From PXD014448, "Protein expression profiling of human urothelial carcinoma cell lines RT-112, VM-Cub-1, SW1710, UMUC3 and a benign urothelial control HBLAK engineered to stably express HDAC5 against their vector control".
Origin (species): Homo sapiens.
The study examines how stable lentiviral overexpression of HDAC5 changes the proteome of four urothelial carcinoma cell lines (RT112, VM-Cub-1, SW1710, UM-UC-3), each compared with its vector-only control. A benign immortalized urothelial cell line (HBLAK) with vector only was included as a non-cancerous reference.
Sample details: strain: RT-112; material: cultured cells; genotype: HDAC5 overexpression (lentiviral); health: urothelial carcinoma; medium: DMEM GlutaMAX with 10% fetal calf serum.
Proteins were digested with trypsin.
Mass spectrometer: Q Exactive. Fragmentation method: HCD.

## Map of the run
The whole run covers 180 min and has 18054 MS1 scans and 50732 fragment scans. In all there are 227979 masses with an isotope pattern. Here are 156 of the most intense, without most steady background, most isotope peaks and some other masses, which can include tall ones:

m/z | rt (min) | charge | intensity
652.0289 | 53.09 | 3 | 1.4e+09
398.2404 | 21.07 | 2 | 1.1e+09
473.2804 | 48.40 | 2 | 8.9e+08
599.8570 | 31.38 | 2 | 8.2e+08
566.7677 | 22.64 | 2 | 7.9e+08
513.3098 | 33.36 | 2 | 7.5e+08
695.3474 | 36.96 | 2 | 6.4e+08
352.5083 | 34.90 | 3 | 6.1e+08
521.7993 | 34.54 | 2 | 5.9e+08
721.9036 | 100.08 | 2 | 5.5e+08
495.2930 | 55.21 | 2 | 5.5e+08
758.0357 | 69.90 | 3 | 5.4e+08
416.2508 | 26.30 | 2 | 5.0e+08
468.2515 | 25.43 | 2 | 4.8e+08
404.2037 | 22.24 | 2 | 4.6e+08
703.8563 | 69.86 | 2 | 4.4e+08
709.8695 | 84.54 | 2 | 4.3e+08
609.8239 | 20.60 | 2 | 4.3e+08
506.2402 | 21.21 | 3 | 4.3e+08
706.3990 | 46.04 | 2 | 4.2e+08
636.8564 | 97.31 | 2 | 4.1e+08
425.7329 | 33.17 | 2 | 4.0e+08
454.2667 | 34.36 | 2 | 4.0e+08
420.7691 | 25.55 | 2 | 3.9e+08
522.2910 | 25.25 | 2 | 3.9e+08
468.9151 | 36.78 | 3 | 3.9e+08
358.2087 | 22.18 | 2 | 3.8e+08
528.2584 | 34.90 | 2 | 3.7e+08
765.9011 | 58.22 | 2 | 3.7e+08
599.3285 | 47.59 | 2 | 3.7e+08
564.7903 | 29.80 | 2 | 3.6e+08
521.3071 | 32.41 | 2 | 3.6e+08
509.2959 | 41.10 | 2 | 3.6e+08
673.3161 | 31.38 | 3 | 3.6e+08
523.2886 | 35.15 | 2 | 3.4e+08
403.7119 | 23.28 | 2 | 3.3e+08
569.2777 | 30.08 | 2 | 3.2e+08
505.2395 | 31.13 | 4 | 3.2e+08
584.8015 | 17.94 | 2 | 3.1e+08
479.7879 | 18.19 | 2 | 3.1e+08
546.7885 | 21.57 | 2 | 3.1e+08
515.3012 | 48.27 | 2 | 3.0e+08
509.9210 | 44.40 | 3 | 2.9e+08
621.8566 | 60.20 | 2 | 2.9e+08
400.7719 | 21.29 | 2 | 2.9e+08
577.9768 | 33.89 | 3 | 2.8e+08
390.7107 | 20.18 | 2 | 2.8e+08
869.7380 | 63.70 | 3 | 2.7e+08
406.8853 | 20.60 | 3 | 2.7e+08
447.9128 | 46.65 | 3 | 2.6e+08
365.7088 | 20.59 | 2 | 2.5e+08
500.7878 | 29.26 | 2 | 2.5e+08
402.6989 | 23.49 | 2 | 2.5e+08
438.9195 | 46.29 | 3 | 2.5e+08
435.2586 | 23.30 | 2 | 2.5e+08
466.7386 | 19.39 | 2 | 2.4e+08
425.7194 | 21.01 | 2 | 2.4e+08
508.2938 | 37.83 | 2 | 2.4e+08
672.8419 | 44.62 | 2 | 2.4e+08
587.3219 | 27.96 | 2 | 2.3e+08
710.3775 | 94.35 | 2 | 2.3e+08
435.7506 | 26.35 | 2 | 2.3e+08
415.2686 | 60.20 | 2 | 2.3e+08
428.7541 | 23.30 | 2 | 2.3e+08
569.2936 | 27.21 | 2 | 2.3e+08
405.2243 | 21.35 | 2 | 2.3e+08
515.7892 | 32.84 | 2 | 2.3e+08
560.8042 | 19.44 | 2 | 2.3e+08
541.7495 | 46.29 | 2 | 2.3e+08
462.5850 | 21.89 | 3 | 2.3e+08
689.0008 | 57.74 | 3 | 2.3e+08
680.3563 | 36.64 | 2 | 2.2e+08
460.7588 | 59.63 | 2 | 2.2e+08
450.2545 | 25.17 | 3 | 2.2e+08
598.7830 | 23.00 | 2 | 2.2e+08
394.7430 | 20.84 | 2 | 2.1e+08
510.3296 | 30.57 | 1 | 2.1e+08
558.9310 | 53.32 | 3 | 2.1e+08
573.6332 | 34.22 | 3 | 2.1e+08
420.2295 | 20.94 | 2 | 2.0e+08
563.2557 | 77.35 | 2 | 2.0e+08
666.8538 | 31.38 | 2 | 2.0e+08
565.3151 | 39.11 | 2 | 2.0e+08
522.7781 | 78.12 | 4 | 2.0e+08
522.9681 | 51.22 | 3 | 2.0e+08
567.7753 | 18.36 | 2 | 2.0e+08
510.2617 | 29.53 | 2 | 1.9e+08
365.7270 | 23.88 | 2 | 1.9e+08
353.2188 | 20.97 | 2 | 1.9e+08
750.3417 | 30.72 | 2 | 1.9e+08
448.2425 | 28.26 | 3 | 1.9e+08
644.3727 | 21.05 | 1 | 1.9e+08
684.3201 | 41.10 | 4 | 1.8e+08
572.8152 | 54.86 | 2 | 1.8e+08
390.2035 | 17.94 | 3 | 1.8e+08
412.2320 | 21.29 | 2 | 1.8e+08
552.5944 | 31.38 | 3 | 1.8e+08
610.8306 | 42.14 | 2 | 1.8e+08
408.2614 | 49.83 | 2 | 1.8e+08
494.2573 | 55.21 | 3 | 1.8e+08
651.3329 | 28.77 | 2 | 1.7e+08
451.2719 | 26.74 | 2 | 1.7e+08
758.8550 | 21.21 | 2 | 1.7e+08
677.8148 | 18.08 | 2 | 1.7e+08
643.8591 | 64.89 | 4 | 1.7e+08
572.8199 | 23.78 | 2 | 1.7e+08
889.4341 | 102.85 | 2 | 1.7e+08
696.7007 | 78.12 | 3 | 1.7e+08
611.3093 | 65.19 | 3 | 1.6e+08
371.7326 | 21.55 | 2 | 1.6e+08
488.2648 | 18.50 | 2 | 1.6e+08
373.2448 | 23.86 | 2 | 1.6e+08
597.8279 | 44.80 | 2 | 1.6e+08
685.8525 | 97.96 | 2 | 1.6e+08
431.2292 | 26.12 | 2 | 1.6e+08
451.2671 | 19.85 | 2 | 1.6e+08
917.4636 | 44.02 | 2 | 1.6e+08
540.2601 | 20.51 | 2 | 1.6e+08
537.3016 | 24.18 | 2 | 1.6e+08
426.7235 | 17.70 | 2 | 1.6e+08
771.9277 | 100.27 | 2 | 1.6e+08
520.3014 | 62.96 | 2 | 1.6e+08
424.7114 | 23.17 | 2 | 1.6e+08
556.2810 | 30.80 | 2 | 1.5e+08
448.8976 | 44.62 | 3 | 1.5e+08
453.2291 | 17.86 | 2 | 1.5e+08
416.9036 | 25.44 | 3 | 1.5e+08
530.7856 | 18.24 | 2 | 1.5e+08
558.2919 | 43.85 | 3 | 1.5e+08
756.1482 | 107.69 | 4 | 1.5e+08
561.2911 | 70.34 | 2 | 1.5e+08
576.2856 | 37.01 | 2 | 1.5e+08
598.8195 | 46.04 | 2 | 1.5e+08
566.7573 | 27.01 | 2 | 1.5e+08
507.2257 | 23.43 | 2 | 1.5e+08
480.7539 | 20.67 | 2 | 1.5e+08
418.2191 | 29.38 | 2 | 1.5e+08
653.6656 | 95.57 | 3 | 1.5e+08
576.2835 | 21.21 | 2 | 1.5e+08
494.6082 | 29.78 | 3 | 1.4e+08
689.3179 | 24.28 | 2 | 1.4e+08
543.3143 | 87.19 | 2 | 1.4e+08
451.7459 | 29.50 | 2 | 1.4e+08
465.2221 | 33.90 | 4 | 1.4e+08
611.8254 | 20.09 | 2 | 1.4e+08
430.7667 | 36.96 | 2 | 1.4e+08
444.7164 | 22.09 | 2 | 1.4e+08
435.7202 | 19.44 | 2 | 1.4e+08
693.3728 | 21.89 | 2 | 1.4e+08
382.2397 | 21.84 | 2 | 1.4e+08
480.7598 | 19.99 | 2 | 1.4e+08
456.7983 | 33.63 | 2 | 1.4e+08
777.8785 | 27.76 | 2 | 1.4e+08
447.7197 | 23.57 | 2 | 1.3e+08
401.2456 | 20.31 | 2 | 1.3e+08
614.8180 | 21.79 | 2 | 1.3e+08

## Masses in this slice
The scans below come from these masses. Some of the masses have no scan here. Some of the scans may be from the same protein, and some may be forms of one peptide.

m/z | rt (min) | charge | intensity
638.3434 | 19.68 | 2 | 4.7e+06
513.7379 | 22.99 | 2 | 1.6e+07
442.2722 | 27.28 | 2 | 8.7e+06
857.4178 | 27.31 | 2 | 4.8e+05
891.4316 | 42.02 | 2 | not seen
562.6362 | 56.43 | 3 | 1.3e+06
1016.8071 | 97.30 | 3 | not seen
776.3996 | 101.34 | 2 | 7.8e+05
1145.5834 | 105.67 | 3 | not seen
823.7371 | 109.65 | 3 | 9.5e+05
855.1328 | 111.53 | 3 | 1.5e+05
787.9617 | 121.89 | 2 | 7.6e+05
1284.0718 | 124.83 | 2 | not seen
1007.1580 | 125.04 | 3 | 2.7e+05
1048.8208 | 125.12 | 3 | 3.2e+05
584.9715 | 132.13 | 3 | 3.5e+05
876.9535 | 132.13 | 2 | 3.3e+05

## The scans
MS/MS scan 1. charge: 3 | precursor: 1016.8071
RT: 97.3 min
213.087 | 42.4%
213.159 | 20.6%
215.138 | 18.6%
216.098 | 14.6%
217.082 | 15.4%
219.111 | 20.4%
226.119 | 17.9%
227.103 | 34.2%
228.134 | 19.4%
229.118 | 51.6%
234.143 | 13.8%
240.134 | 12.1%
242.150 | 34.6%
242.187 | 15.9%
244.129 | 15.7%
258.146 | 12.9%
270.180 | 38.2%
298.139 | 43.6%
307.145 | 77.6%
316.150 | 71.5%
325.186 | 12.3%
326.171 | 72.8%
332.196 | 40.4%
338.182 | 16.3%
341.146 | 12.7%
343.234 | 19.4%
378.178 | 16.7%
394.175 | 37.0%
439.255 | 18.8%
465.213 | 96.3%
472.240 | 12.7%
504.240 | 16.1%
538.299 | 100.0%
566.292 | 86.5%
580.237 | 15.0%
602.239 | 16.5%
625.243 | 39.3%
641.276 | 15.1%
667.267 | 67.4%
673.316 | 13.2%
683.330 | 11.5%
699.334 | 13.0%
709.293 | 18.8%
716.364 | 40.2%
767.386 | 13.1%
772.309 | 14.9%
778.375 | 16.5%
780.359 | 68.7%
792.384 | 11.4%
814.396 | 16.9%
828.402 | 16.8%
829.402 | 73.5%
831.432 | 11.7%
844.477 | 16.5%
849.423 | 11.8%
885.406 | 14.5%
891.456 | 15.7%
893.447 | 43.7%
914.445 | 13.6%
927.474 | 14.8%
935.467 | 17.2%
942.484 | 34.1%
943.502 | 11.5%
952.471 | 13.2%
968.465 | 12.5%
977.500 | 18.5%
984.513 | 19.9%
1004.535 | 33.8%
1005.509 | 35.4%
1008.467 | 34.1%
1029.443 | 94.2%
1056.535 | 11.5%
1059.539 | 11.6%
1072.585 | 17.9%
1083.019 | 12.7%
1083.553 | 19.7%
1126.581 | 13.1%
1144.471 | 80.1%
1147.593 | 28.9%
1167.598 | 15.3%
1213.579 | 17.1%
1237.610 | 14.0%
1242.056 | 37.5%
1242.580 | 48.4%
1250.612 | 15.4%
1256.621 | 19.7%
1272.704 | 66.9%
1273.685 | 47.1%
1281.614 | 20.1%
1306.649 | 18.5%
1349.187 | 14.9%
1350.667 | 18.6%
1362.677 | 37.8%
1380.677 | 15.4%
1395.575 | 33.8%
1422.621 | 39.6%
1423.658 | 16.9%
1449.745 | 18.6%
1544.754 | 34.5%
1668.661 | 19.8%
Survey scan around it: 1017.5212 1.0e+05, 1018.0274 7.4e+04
Call: LDSLHPDLIYNVSWNHN[Deamidated]GSLFC[Carbamidomethyl]SAC[Carbamidomethyl]K
Confidence: secure, 99%
Close rivals: none close
Protein: Coronin-1B (CORO1B, Q9BR76)
Fragment matches:
229.118 → b2
240.134 → GSL-H2O internal
258.146 → GSL internal
298.139 → b3-H2O
307.145 → y2
316.150 → b3
326.171 → PDL internal
338.182 → SLH internal
378.178 → y3
439.255 → PDLI internal
465.213 → y4
538.299 → a5
566.292 → b5
625.243 → y5
641.276 → y11(2+)
716.364 → PDLIYN internal
772.309 → y6
778.375 → b7
885.406 → y7
891.456 → b8
1004.535 → b9
1029.443 → y9
1144.471 → y10
1167.598 → b10
1242.056 → y21(2+)
1395.575 → y12
1449.745 → b13-H2O
1668.661 → y14

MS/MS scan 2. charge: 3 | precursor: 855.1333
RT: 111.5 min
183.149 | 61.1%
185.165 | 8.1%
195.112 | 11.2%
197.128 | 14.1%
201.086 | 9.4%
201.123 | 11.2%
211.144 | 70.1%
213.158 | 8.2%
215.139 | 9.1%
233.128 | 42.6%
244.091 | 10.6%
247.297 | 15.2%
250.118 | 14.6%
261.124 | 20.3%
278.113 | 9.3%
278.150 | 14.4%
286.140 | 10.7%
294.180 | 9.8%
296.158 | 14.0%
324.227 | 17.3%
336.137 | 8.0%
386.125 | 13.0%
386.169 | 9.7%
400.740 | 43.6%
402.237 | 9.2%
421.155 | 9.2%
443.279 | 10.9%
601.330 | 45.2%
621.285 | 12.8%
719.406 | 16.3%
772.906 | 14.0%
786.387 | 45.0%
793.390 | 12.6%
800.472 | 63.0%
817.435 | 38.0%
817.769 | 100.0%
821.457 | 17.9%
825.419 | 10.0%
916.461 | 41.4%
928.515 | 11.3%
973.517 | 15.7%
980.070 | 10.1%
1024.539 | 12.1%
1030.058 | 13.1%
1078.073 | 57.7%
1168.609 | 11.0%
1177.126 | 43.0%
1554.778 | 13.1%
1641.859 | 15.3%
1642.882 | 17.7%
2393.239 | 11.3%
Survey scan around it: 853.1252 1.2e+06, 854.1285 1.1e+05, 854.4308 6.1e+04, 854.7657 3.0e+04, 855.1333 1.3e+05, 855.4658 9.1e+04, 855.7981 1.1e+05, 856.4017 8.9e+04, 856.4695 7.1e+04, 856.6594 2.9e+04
Call: LPPTPLLLFPEEEATN[Deamidated]GREGLLR
Confidence: probable, 90%
Close rivals: none close
Protein: Lipid droplet-regulating VLDL assembly factor AUP1 (AUP1, Q9Y679)
Fragment matches:
183.149 → a2
211.144 → b2
278.150 → PPT-H2O internal
294.180 → y5(2+)
296.158 → PPT internal
324.227 → PLL internal
400.740 → y7(2+)
786.387 → y14(2+)
800.472 → y7
817.435 → y22(3+)
817.769 → y22(3+) iso1
916.461 → y16(2+)
1078.073 → y19(2+)
1168.609 → y21-NH3(2+)
1177.126 → y21(2+)

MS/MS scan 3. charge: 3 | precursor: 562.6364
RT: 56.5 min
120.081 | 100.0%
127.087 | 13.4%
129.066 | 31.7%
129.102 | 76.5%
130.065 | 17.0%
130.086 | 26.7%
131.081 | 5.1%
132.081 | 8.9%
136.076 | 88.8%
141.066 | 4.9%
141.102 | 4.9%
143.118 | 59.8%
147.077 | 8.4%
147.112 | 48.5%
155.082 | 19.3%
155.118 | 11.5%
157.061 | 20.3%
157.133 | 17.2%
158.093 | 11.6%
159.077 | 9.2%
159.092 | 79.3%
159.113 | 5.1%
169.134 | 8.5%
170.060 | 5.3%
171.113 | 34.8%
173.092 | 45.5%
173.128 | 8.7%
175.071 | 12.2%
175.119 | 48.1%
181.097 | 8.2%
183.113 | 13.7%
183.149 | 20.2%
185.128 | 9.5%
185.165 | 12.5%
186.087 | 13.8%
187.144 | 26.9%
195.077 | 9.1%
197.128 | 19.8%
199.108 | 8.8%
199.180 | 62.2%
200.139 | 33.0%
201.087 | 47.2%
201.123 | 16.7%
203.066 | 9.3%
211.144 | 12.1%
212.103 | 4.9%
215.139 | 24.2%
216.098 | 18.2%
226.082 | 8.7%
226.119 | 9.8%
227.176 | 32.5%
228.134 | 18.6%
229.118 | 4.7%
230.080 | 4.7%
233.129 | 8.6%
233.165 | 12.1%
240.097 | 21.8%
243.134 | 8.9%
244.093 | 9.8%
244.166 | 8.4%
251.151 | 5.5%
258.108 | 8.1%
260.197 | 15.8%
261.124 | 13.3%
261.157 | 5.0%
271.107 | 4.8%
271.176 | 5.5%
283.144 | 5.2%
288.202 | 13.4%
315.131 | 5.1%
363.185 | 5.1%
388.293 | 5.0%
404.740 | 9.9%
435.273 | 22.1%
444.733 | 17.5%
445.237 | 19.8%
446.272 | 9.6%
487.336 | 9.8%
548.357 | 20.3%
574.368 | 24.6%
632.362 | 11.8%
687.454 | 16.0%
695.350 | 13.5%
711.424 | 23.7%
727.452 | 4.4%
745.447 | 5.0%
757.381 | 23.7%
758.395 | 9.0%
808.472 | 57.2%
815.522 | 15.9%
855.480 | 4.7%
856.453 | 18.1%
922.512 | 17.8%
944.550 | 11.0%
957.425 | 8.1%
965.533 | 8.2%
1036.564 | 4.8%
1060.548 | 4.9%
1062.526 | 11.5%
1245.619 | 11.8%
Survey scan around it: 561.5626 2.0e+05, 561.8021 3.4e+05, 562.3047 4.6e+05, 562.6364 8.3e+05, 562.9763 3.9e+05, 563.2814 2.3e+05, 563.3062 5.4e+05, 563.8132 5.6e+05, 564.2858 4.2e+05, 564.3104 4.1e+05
Call: EQWANLEQLSAIRK
Confidence: secure, 98%
Close rivals: none close
Protein: Spectrin beta chain, non-erythrocytic 1 (SPTBN1, Q01082)
Fragment matches:
129.102 → y1-H2O
130.086 → y1-NH3
147.112 → y1
159.092 → Imm-W
200.139 → y3-NH3(2+)
240.097 → b2-H2O
258.108 → b2
487.336 → y4
574.368 → y5
687.454 → y6
815.522 → y7
944.550 → y8

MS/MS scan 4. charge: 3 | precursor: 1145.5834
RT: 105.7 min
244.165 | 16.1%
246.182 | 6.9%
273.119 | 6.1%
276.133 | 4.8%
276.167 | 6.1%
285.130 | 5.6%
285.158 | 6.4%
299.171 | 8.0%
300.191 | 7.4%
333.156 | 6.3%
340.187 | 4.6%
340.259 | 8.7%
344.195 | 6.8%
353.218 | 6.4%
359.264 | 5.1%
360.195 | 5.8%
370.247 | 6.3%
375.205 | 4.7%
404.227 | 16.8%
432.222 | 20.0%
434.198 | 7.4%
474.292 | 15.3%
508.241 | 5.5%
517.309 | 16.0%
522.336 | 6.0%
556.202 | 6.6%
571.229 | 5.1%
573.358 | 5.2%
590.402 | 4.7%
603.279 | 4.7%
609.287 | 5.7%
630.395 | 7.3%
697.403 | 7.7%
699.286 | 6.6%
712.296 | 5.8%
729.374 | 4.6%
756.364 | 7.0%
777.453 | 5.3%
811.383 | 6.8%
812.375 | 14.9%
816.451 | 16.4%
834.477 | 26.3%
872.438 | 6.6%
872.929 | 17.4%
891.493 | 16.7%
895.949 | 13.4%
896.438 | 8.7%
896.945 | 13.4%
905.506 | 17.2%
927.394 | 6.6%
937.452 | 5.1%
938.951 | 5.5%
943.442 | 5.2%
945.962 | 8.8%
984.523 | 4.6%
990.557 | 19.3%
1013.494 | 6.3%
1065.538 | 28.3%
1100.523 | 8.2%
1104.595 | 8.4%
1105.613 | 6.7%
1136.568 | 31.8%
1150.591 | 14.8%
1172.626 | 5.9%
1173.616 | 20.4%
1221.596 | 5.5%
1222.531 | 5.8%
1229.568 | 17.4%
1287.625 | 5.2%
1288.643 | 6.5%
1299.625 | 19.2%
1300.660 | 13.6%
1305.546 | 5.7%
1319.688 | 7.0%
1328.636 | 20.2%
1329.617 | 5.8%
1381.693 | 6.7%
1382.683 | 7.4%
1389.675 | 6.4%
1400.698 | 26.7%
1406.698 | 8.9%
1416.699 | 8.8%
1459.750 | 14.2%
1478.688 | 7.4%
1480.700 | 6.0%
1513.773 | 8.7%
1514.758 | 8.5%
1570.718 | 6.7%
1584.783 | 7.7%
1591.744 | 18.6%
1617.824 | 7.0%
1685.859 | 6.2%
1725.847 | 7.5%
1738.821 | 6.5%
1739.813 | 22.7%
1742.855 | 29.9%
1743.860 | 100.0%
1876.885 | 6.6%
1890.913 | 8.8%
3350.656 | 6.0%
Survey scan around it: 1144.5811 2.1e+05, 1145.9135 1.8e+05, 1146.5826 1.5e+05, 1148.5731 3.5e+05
Call: LLLLHDADVNSQSATGNTALTYAC[Carbamidomethyl]AGGFVDIVK
Confidence: secure, 99%
Close rivals: none close
Protein: Ankyrin repeat and KH domain-containing protein 1 (ANKHD1, Q8IWZ3)
Fragment matches:
246.182 → y2
273.119 → TGN internal
333.156 → AGGF internal
340.259 → b3
353.218 → b6(2+)
359.264 → y3
474.292 → y4
573.358 → y5
590.402 → b5
777.453 → y7
816.451 → y8-H2O
834.477 → y8
891.493 → b8
905.506 → y9
990.557 → b9
1065.538 → y10
1104.595 → b10
1136.568 → y11
1173.616 → b11-H2O
1299.625 → y12
1319.688 → b12
1382.683 → y13-H2O
1389.675 → b13-NH3
1400.698 → y13
1459.750 → b14-H2O
1513.773 → y14
1584.783 → y15
1617.824 → b16-H2O
1685.859 → y16

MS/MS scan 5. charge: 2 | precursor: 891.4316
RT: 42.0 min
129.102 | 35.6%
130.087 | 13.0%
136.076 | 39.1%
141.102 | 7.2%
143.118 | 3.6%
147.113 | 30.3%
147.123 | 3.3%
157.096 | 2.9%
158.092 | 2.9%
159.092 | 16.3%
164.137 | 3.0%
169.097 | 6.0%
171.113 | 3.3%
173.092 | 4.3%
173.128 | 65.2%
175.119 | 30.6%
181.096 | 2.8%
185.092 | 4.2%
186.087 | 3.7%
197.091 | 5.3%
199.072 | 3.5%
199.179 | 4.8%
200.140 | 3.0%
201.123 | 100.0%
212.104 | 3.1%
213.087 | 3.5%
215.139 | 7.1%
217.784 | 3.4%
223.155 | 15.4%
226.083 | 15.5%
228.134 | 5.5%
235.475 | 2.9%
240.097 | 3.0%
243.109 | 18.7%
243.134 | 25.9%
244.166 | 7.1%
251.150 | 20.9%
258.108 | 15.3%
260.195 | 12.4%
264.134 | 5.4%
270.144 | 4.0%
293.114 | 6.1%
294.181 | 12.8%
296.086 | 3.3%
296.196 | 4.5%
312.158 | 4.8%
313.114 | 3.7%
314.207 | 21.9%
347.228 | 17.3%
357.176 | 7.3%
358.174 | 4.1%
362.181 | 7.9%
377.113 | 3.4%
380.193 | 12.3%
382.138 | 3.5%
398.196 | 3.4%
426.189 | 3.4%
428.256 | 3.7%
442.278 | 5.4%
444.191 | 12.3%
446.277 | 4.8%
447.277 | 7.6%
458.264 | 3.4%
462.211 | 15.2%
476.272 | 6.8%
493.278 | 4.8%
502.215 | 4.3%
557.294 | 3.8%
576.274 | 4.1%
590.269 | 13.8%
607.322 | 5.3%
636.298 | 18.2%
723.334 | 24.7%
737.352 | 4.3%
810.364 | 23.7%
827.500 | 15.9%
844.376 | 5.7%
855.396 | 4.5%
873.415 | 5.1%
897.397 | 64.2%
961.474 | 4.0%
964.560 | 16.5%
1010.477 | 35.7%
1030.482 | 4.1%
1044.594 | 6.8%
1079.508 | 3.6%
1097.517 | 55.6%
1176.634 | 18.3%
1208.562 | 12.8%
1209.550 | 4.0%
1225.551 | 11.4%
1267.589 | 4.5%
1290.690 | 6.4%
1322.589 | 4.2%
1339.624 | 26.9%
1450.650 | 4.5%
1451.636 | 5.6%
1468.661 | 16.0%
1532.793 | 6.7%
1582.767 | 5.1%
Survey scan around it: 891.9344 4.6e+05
Call: SLLENQSLSSSC[Carbamidomethyl]ESLK
Confidence: secure, 99%
Close rivals: none close
Protein: Golgin subfamily B member 1 (GOLGB1, Q14789)
Fragment matches:
129.102 → y1-H2O
130.087 → y1-NH3
147.113 → y1
173.128 → a2
201.123 → b2
215.139 → LE-CO internal
243.109 → NQ internal
243.134 → LE internal
260.195 → y2
296.196 → b3-H2O
314.207 → b3
347.228 → y3
357.176 → LEN internal
377.113 → SC[Carbamidomethyl]E internal
458.264 → y4-H2O
476.272 → y4
557.294 → b5
636.298 → y5
723.334 → y6
810.364 → y7
897.397 → y8
1010.477 → y9
1079.508 → y10-H2O
1097.517 → y10
1208.562 → y11-NH3
1225.551 → y11
1322.589 → y12-NH3
1339.624 → y12
1450.650 → y13-H2O
1451.636 → y13-NH3
1468.661 → y13

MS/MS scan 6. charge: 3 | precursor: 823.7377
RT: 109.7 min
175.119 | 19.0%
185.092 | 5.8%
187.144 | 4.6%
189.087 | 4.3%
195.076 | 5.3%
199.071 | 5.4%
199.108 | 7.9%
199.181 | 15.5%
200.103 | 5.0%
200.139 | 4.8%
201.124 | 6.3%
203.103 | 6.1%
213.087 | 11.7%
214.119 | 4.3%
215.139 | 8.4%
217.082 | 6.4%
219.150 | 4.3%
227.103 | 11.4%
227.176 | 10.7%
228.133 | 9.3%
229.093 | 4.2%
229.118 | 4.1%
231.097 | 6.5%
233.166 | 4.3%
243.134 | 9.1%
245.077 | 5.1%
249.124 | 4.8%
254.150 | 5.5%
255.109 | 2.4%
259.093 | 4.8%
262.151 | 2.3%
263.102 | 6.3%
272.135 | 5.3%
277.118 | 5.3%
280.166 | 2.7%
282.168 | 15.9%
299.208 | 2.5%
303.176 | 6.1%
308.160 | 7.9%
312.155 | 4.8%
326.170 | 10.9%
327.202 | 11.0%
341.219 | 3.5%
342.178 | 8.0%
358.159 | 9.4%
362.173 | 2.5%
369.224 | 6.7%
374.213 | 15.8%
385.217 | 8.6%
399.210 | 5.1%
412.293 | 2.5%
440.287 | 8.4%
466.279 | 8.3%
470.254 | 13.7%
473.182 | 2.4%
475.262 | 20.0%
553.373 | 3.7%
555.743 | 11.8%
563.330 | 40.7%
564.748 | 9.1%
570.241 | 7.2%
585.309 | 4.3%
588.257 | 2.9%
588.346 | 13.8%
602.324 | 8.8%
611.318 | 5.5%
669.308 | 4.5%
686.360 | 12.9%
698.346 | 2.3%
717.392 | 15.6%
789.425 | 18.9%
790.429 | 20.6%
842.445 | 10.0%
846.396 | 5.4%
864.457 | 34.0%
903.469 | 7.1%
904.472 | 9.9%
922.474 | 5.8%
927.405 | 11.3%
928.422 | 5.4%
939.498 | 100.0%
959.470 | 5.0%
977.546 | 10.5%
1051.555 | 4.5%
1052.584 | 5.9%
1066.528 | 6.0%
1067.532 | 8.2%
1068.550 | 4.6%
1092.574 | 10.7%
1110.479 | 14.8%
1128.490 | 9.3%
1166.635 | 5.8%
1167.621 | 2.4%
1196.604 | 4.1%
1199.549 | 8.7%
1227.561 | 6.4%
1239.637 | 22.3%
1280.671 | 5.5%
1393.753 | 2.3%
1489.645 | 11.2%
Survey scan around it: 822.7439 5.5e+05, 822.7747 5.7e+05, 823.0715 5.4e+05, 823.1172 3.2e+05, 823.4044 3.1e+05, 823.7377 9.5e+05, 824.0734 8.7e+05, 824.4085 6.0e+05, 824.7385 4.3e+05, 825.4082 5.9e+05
Call: ETIEDVEEMLNNLPGVTSVHSR
Confidence: secure, 99%
Close rivals: none close
Protein: 26S proteasome non-ATPase regulatory subunit 13 (PSMD13, Q9UNM6)
Fragment matches:
175.119 → y1
203.103 → a2
213.087 → b2-H2O
231.097 → b2
254.150 → PGV internal
262.151 → y2
326.170 → b3-H2O
342.178 → LNN internal
358.159 → IED internal
399.210 → y3
470.254 → y9(2+)
570.241 → b5-H2O
585.309 → y5
588.257 → b5
669.308 → b6-H2O
686.360 → y6
842.445 → y8
922.474 → y9-NH3
939.498 → y9
1052.584 → y10
1166.635 → y11
1280.671 → y12
1393.753 → y13

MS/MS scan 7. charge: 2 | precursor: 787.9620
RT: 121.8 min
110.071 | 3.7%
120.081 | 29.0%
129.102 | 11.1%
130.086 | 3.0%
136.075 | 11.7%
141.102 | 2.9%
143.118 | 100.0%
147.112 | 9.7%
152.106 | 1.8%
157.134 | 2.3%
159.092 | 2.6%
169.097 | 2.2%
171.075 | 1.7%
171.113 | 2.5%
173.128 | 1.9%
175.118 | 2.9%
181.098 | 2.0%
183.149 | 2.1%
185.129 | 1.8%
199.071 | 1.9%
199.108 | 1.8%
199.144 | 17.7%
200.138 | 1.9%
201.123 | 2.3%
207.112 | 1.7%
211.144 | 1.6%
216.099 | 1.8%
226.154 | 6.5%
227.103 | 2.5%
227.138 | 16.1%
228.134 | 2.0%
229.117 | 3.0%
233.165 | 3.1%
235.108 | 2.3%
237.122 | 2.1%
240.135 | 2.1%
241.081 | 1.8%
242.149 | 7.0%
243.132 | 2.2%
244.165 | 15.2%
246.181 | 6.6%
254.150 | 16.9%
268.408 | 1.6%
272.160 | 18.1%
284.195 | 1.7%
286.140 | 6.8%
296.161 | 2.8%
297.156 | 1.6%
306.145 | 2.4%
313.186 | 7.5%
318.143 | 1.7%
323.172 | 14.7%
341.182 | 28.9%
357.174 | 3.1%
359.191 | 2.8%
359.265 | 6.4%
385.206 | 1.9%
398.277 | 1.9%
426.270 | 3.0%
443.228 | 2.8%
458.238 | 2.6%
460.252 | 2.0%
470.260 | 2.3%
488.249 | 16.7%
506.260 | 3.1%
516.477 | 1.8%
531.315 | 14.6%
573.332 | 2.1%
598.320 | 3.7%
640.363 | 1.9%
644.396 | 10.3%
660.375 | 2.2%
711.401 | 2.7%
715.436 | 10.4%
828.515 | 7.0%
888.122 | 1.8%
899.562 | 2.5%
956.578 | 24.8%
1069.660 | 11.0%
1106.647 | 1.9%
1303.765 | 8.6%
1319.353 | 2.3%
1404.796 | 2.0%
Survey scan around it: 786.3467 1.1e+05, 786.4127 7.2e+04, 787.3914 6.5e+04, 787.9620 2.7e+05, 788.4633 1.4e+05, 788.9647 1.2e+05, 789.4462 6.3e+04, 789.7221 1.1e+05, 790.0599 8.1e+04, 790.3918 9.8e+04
Call: [Carbamidomethyl]-LTSFIGAIAIGDLVK
Confidence: probable, 90%
Close rivals: none close
Protein: T-complex protein 1 subunit beta (CCT2, P78371)
Fragment matches:
120.081 → Imm-F
129.102 → y1-H2O
130.086 → y1-NH3
143.118 → a1
147.112 → y1
157.134 → AI-CO internal
171.113 → b1
185.129 → AI internal
201.123 → DL-CO internal
207.112 → SF-CO internal
229.117 → DL internal
235.108 → SF internal
242.149 → IGA internal
244.165 → a2
246.181 → y2
254.150 → b2-H2O
272.160 → b2
286.140 → IGD internal
313.186 → GAIA internal
341.182 → b3-H2O
357.174 → AIGD internal
359.191 → b3
359.265 → y3
385.206 → GDLV internal
488.249 → b4-H2O
506.260 → b4
531.315 → y5
644.396 → y6
715.436 → y7
828.515 → y8
899.562 → y9
956.578 → y10
1069.660 → y11
1303.765 → y13
1404.796 → y14

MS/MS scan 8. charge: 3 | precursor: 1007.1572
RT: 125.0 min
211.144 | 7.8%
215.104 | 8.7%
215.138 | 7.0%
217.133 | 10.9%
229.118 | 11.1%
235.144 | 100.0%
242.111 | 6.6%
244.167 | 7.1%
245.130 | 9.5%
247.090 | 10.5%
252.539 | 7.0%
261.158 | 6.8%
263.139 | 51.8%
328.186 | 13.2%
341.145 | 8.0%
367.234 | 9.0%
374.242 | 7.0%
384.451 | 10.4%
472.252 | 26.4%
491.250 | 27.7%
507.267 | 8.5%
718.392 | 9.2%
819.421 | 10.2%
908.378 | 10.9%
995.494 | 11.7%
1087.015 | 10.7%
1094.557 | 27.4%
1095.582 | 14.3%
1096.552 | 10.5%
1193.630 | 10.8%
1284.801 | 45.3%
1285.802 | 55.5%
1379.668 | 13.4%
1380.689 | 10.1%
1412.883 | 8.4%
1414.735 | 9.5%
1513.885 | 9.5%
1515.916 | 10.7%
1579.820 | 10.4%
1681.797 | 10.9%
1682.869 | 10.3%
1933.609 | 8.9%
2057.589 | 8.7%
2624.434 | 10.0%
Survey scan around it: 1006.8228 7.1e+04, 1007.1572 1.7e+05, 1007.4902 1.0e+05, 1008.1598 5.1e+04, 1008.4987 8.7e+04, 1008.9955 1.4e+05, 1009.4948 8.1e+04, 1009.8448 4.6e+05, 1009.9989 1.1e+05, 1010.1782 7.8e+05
Call: YVIDVEQPFSC[Carbamidomethyl]TSLDAVVNYFVSHTK selected as M+1
Confidence: probable, 90%
Close rivals: none close
Protein: Signal-transducing adaptor protein 2 (STAP2, Q9UGK3)
Fragment matches:
215.104 → DV internal
229.118 → ID internal
235.144 → a2
245.130 → b2-H2O
263.139 → b2
328.186 → VID internal
472.252 → y4
491.250 → b4
718.392 → y6
995.494 → y8
1094.557 → y9
1193.630 → y10
1579.820 → y14

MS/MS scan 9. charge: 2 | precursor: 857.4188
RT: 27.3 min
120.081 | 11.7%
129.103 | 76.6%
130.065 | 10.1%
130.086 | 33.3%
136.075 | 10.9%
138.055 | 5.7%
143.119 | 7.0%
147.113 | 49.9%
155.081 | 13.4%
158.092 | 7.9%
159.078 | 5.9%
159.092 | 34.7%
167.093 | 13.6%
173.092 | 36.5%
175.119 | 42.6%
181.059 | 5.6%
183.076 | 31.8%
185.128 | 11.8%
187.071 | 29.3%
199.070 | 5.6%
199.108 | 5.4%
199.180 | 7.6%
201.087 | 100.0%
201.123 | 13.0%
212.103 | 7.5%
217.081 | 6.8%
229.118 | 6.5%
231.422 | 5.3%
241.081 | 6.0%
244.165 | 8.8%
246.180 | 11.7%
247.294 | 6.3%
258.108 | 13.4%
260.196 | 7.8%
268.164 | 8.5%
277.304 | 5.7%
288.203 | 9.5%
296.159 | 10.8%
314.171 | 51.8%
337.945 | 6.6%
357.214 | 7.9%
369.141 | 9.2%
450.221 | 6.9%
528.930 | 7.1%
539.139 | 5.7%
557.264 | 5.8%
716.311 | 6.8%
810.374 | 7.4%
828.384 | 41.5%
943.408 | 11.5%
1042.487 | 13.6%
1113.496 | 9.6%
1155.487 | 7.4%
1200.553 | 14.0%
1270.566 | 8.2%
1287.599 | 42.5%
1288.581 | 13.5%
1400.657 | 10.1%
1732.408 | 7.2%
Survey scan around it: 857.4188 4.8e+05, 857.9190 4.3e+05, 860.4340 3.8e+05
Call: EALLSSAVDH[Carbamidomethyl]GSDEVK
Confidence: favoured, 65%
Close rivals: none close
Protein: T-complex protein 1 subunit beta (CCT2, P78371), if the peptide is right
Fragment matches:
129.103 → y1-H2O
130.086 → y1-NH3
147.113 → y1
159.078 → SA internal
173.092 → a2
183.076 → b2-H2O
185.128 → AL internal
201.087 → b2
201.123 → LS internal
229.118 → EV internal
246.180 → y2
296.159 → b3-H2O
314.171 → b3
357.214 → y3-H2O
557.264 → y10(2+)
810.374 → y7-H2O
828.384 → y7
943.408 → y8
1042.487 → y9
1113.496 → y10
1200.553 → y11
1270.566 → y12-NH3
1287.599 → y12
1400.657 → y13

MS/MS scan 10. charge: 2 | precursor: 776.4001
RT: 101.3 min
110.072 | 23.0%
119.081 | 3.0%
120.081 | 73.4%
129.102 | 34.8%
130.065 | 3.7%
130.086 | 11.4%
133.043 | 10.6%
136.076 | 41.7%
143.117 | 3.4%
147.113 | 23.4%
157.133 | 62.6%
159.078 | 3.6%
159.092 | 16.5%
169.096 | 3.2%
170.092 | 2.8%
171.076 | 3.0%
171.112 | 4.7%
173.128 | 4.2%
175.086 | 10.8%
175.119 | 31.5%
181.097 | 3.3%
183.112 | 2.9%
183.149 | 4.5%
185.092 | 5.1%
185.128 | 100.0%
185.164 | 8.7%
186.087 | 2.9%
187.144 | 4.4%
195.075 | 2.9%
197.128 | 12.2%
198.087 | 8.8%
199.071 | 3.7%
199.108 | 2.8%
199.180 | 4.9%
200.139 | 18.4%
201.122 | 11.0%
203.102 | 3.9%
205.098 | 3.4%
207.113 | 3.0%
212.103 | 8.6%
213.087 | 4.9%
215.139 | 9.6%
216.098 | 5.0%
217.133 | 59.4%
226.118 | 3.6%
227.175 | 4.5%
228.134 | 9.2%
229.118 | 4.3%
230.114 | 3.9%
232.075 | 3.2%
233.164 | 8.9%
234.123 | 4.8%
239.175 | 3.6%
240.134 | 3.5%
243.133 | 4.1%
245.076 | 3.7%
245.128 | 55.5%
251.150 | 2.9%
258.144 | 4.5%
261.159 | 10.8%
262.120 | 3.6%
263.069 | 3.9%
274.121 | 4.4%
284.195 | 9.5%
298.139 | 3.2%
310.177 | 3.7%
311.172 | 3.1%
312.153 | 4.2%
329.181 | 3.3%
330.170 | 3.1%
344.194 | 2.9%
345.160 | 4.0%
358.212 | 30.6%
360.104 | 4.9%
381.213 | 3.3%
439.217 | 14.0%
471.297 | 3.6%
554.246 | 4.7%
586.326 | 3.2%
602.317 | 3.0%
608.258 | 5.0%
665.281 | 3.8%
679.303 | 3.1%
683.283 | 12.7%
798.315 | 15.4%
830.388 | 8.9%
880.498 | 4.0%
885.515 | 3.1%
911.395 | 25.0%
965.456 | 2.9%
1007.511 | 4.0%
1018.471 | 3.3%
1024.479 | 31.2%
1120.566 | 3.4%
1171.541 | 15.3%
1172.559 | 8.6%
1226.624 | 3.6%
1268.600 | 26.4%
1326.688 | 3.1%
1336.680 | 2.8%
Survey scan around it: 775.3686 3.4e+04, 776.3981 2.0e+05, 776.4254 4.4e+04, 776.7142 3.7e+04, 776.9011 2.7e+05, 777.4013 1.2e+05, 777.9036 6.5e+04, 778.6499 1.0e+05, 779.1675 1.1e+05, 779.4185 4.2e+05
Call: ALVPFLLDEDYEK
Confidence: secure, 99%
Close rivals: none close
Protein: Signal-transducing adaptor protein 2 (STAP2, Q9UGK3)
Fragment matches:
120.081 → Imm-F
129.102 → y1-H2O
130.086 → y1-NH3
136.076 → Imm-Y
147.113 → y1
157.133 → a2
185.128 → b2
197.128 → VP internal
199.180 → LL-CO internal
201.122 → LD-CO internal
217.133 → PF-CO internal
227.175 → LL internal
229.118 → LD internal
233.164 → FL-CO internal
245.076 → DE internal
245.128 → PF internal
258.144 → y2-H2O
261.159 → FL internal
284.195 → b3
344.194 → VPF internal
358.212 → PFL internal
360.104 → DED internal
439.217 → y3
471.297 → PFLL internal
554.246 → y4
665.281 → y5-H2O
683.283 → y5
798.315 → y6
911.395 → y7
1024.479 → y8
1171.541 → y9
1268.600 → y10

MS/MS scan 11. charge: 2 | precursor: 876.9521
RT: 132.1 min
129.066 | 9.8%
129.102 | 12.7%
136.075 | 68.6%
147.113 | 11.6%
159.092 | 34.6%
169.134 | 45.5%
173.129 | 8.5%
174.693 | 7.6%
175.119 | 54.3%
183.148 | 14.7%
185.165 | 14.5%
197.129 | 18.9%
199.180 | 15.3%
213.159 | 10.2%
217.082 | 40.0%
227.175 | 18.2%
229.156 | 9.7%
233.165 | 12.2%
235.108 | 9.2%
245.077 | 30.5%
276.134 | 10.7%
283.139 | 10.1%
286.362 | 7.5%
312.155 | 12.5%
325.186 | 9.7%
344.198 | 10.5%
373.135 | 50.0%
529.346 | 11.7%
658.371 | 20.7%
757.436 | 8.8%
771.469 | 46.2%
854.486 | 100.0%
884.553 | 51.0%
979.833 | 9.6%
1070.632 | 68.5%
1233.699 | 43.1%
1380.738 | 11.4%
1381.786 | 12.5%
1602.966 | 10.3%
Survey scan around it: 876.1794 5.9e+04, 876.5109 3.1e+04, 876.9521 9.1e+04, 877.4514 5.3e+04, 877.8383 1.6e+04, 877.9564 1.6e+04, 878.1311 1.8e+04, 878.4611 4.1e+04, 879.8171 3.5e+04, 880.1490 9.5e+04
Call: DEQFYWIIEALGIR
Confidence: secure, 99%
Close rivals: none close
Protein: Bifunctional glutamate/proline--tRNA ligase (EPRS1, P07814)
Fragment matches:
136.075 → Imm-Y
159.092 → Imm-W
175.119 → y1
199.180 → II-CO internal
217.082 → a2
227.175 → II internal
245.077 → b2
276.134 → QF internal
373.135 → b3
529.346 → y5
771.469 → y7
884.553 → y8
1070.632 → y9
1233.699 → y10

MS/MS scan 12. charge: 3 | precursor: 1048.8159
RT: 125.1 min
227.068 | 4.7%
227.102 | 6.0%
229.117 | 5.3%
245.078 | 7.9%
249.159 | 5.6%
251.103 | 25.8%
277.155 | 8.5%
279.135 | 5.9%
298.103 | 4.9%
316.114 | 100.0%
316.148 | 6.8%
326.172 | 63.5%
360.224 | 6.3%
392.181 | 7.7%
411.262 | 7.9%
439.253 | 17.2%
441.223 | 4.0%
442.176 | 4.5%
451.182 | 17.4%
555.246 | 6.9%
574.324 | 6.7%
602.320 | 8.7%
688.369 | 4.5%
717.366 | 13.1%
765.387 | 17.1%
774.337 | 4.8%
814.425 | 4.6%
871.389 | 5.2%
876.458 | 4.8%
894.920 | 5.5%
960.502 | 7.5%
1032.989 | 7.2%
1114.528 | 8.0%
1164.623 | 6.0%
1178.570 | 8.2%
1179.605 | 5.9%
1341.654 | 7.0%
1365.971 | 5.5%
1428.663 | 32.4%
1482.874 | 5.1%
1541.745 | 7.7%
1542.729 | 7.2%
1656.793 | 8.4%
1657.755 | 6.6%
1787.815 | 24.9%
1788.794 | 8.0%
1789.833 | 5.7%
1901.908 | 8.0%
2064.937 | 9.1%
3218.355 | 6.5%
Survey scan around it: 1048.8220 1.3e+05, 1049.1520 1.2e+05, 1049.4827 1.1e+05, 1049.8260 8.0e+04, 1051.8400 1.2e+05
Call: unassigned

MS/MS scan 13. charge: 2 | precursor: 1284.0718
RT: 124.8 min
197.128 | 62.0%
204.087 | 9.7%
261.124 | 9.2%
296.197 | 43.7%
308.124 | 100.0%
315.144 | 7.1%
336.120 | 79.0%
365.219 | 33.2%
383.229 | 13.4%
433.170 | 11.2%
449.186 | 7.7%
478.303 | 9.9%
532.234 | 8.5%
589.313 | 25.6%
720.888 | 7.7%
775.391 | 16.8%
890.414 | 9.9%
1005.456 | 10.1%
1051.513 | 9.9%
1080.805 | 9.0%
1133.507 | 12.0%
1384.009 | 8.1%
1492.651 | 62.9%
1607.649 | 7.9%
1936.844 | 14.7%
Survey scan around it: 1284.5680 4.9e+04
Call: [Carbamidomethyl]-DYPVVSIEDPFDQDDWGAWQK
Confidence: favoured, 65%
Close rivals: none close
Protein: Alpha-enolase (ENO1, P06733), if the peptide is right
Fragment matches:
197.128 → PV internal
261.124 → YP internal
296.197 → PVV internal
308.124 → a2
315.144 → WQ internal
336.120 → b2
383.229 → PVVS internal
433.170 → b3
532.234 → b4
589.313 → y5
775.391 → y6
890.414 → y7
1005.456 → y8
1133.507 → y9
1492.651 → y12
1607.649 → y13
1936.844 → y16

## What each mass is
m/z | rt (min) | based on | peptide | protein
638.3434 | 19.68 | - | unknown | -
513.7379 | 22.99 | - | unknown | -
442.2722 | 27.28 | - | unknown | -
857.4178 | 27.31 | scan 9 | EALLSSAVDH[Carbamidomethyl]GSDEVK (uncertain) | CCT2, if the peptide is right
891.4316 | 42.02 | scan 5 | SLLENQSLSSSC[Carbamidomethyl]ESLK | GOLGB1
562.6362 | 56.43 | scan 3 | EQWANLEQLSAIRK | SPTBN1
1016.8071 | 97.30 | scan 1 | LDSLHPDLIYNVSWNHN[Deamidated]GSLFC[Carbamidomethyl]SAC[Carbamidomethyl]K | CORO1B
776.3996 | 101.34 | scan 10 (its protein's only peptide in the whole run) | ALVPFLLDEDYEK | STAP2 (rests on one peptide)
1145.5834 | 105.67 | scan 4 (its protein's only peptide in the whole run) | LLLLHDADVNSQSATGNTALTYAC[Carbamidomethyl]AGGFVDIVK | ANKHD1 (rests on one peptide)
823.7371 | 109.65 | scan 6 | ETIEDVEEMLNNLPGVTSVHSR | PSMD13
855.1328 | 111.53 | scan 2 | LPPTPLLLFPEEEATN[Deamidated]GREGLLR | AUP1
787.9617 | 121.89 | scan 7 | [Carbamidomethyl]-LTSFIGAIAIGDLVK | CCT2
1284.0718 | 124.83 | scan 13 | [Carbamidomethyl]-DYPVVSIEDPFDQDDWGAWQK (uncertain) | ENO1, if the peptide is right
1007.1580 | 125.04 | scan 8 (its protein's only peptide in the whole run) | YVIDVEQPFSC[Carbamidomethyl]TSLDAVVNYFVSHTK selected as M+1 | STAP2 (rests on one peptide)
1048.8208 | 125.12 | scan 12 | unknown | -
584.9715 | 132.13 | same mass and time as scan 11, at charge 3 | DEQFYWIIEALGIR | EPRS1
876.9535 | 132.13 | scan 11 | DEQFYWIIEALGIR | EPRS1

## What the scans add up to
- Scans 8 and 10: 2 peptides of Signal-transducing adaptor protein 2 (STAP2, Q9UGK3). These scans cover residues 213-238 and 240-252 of its 403 residues.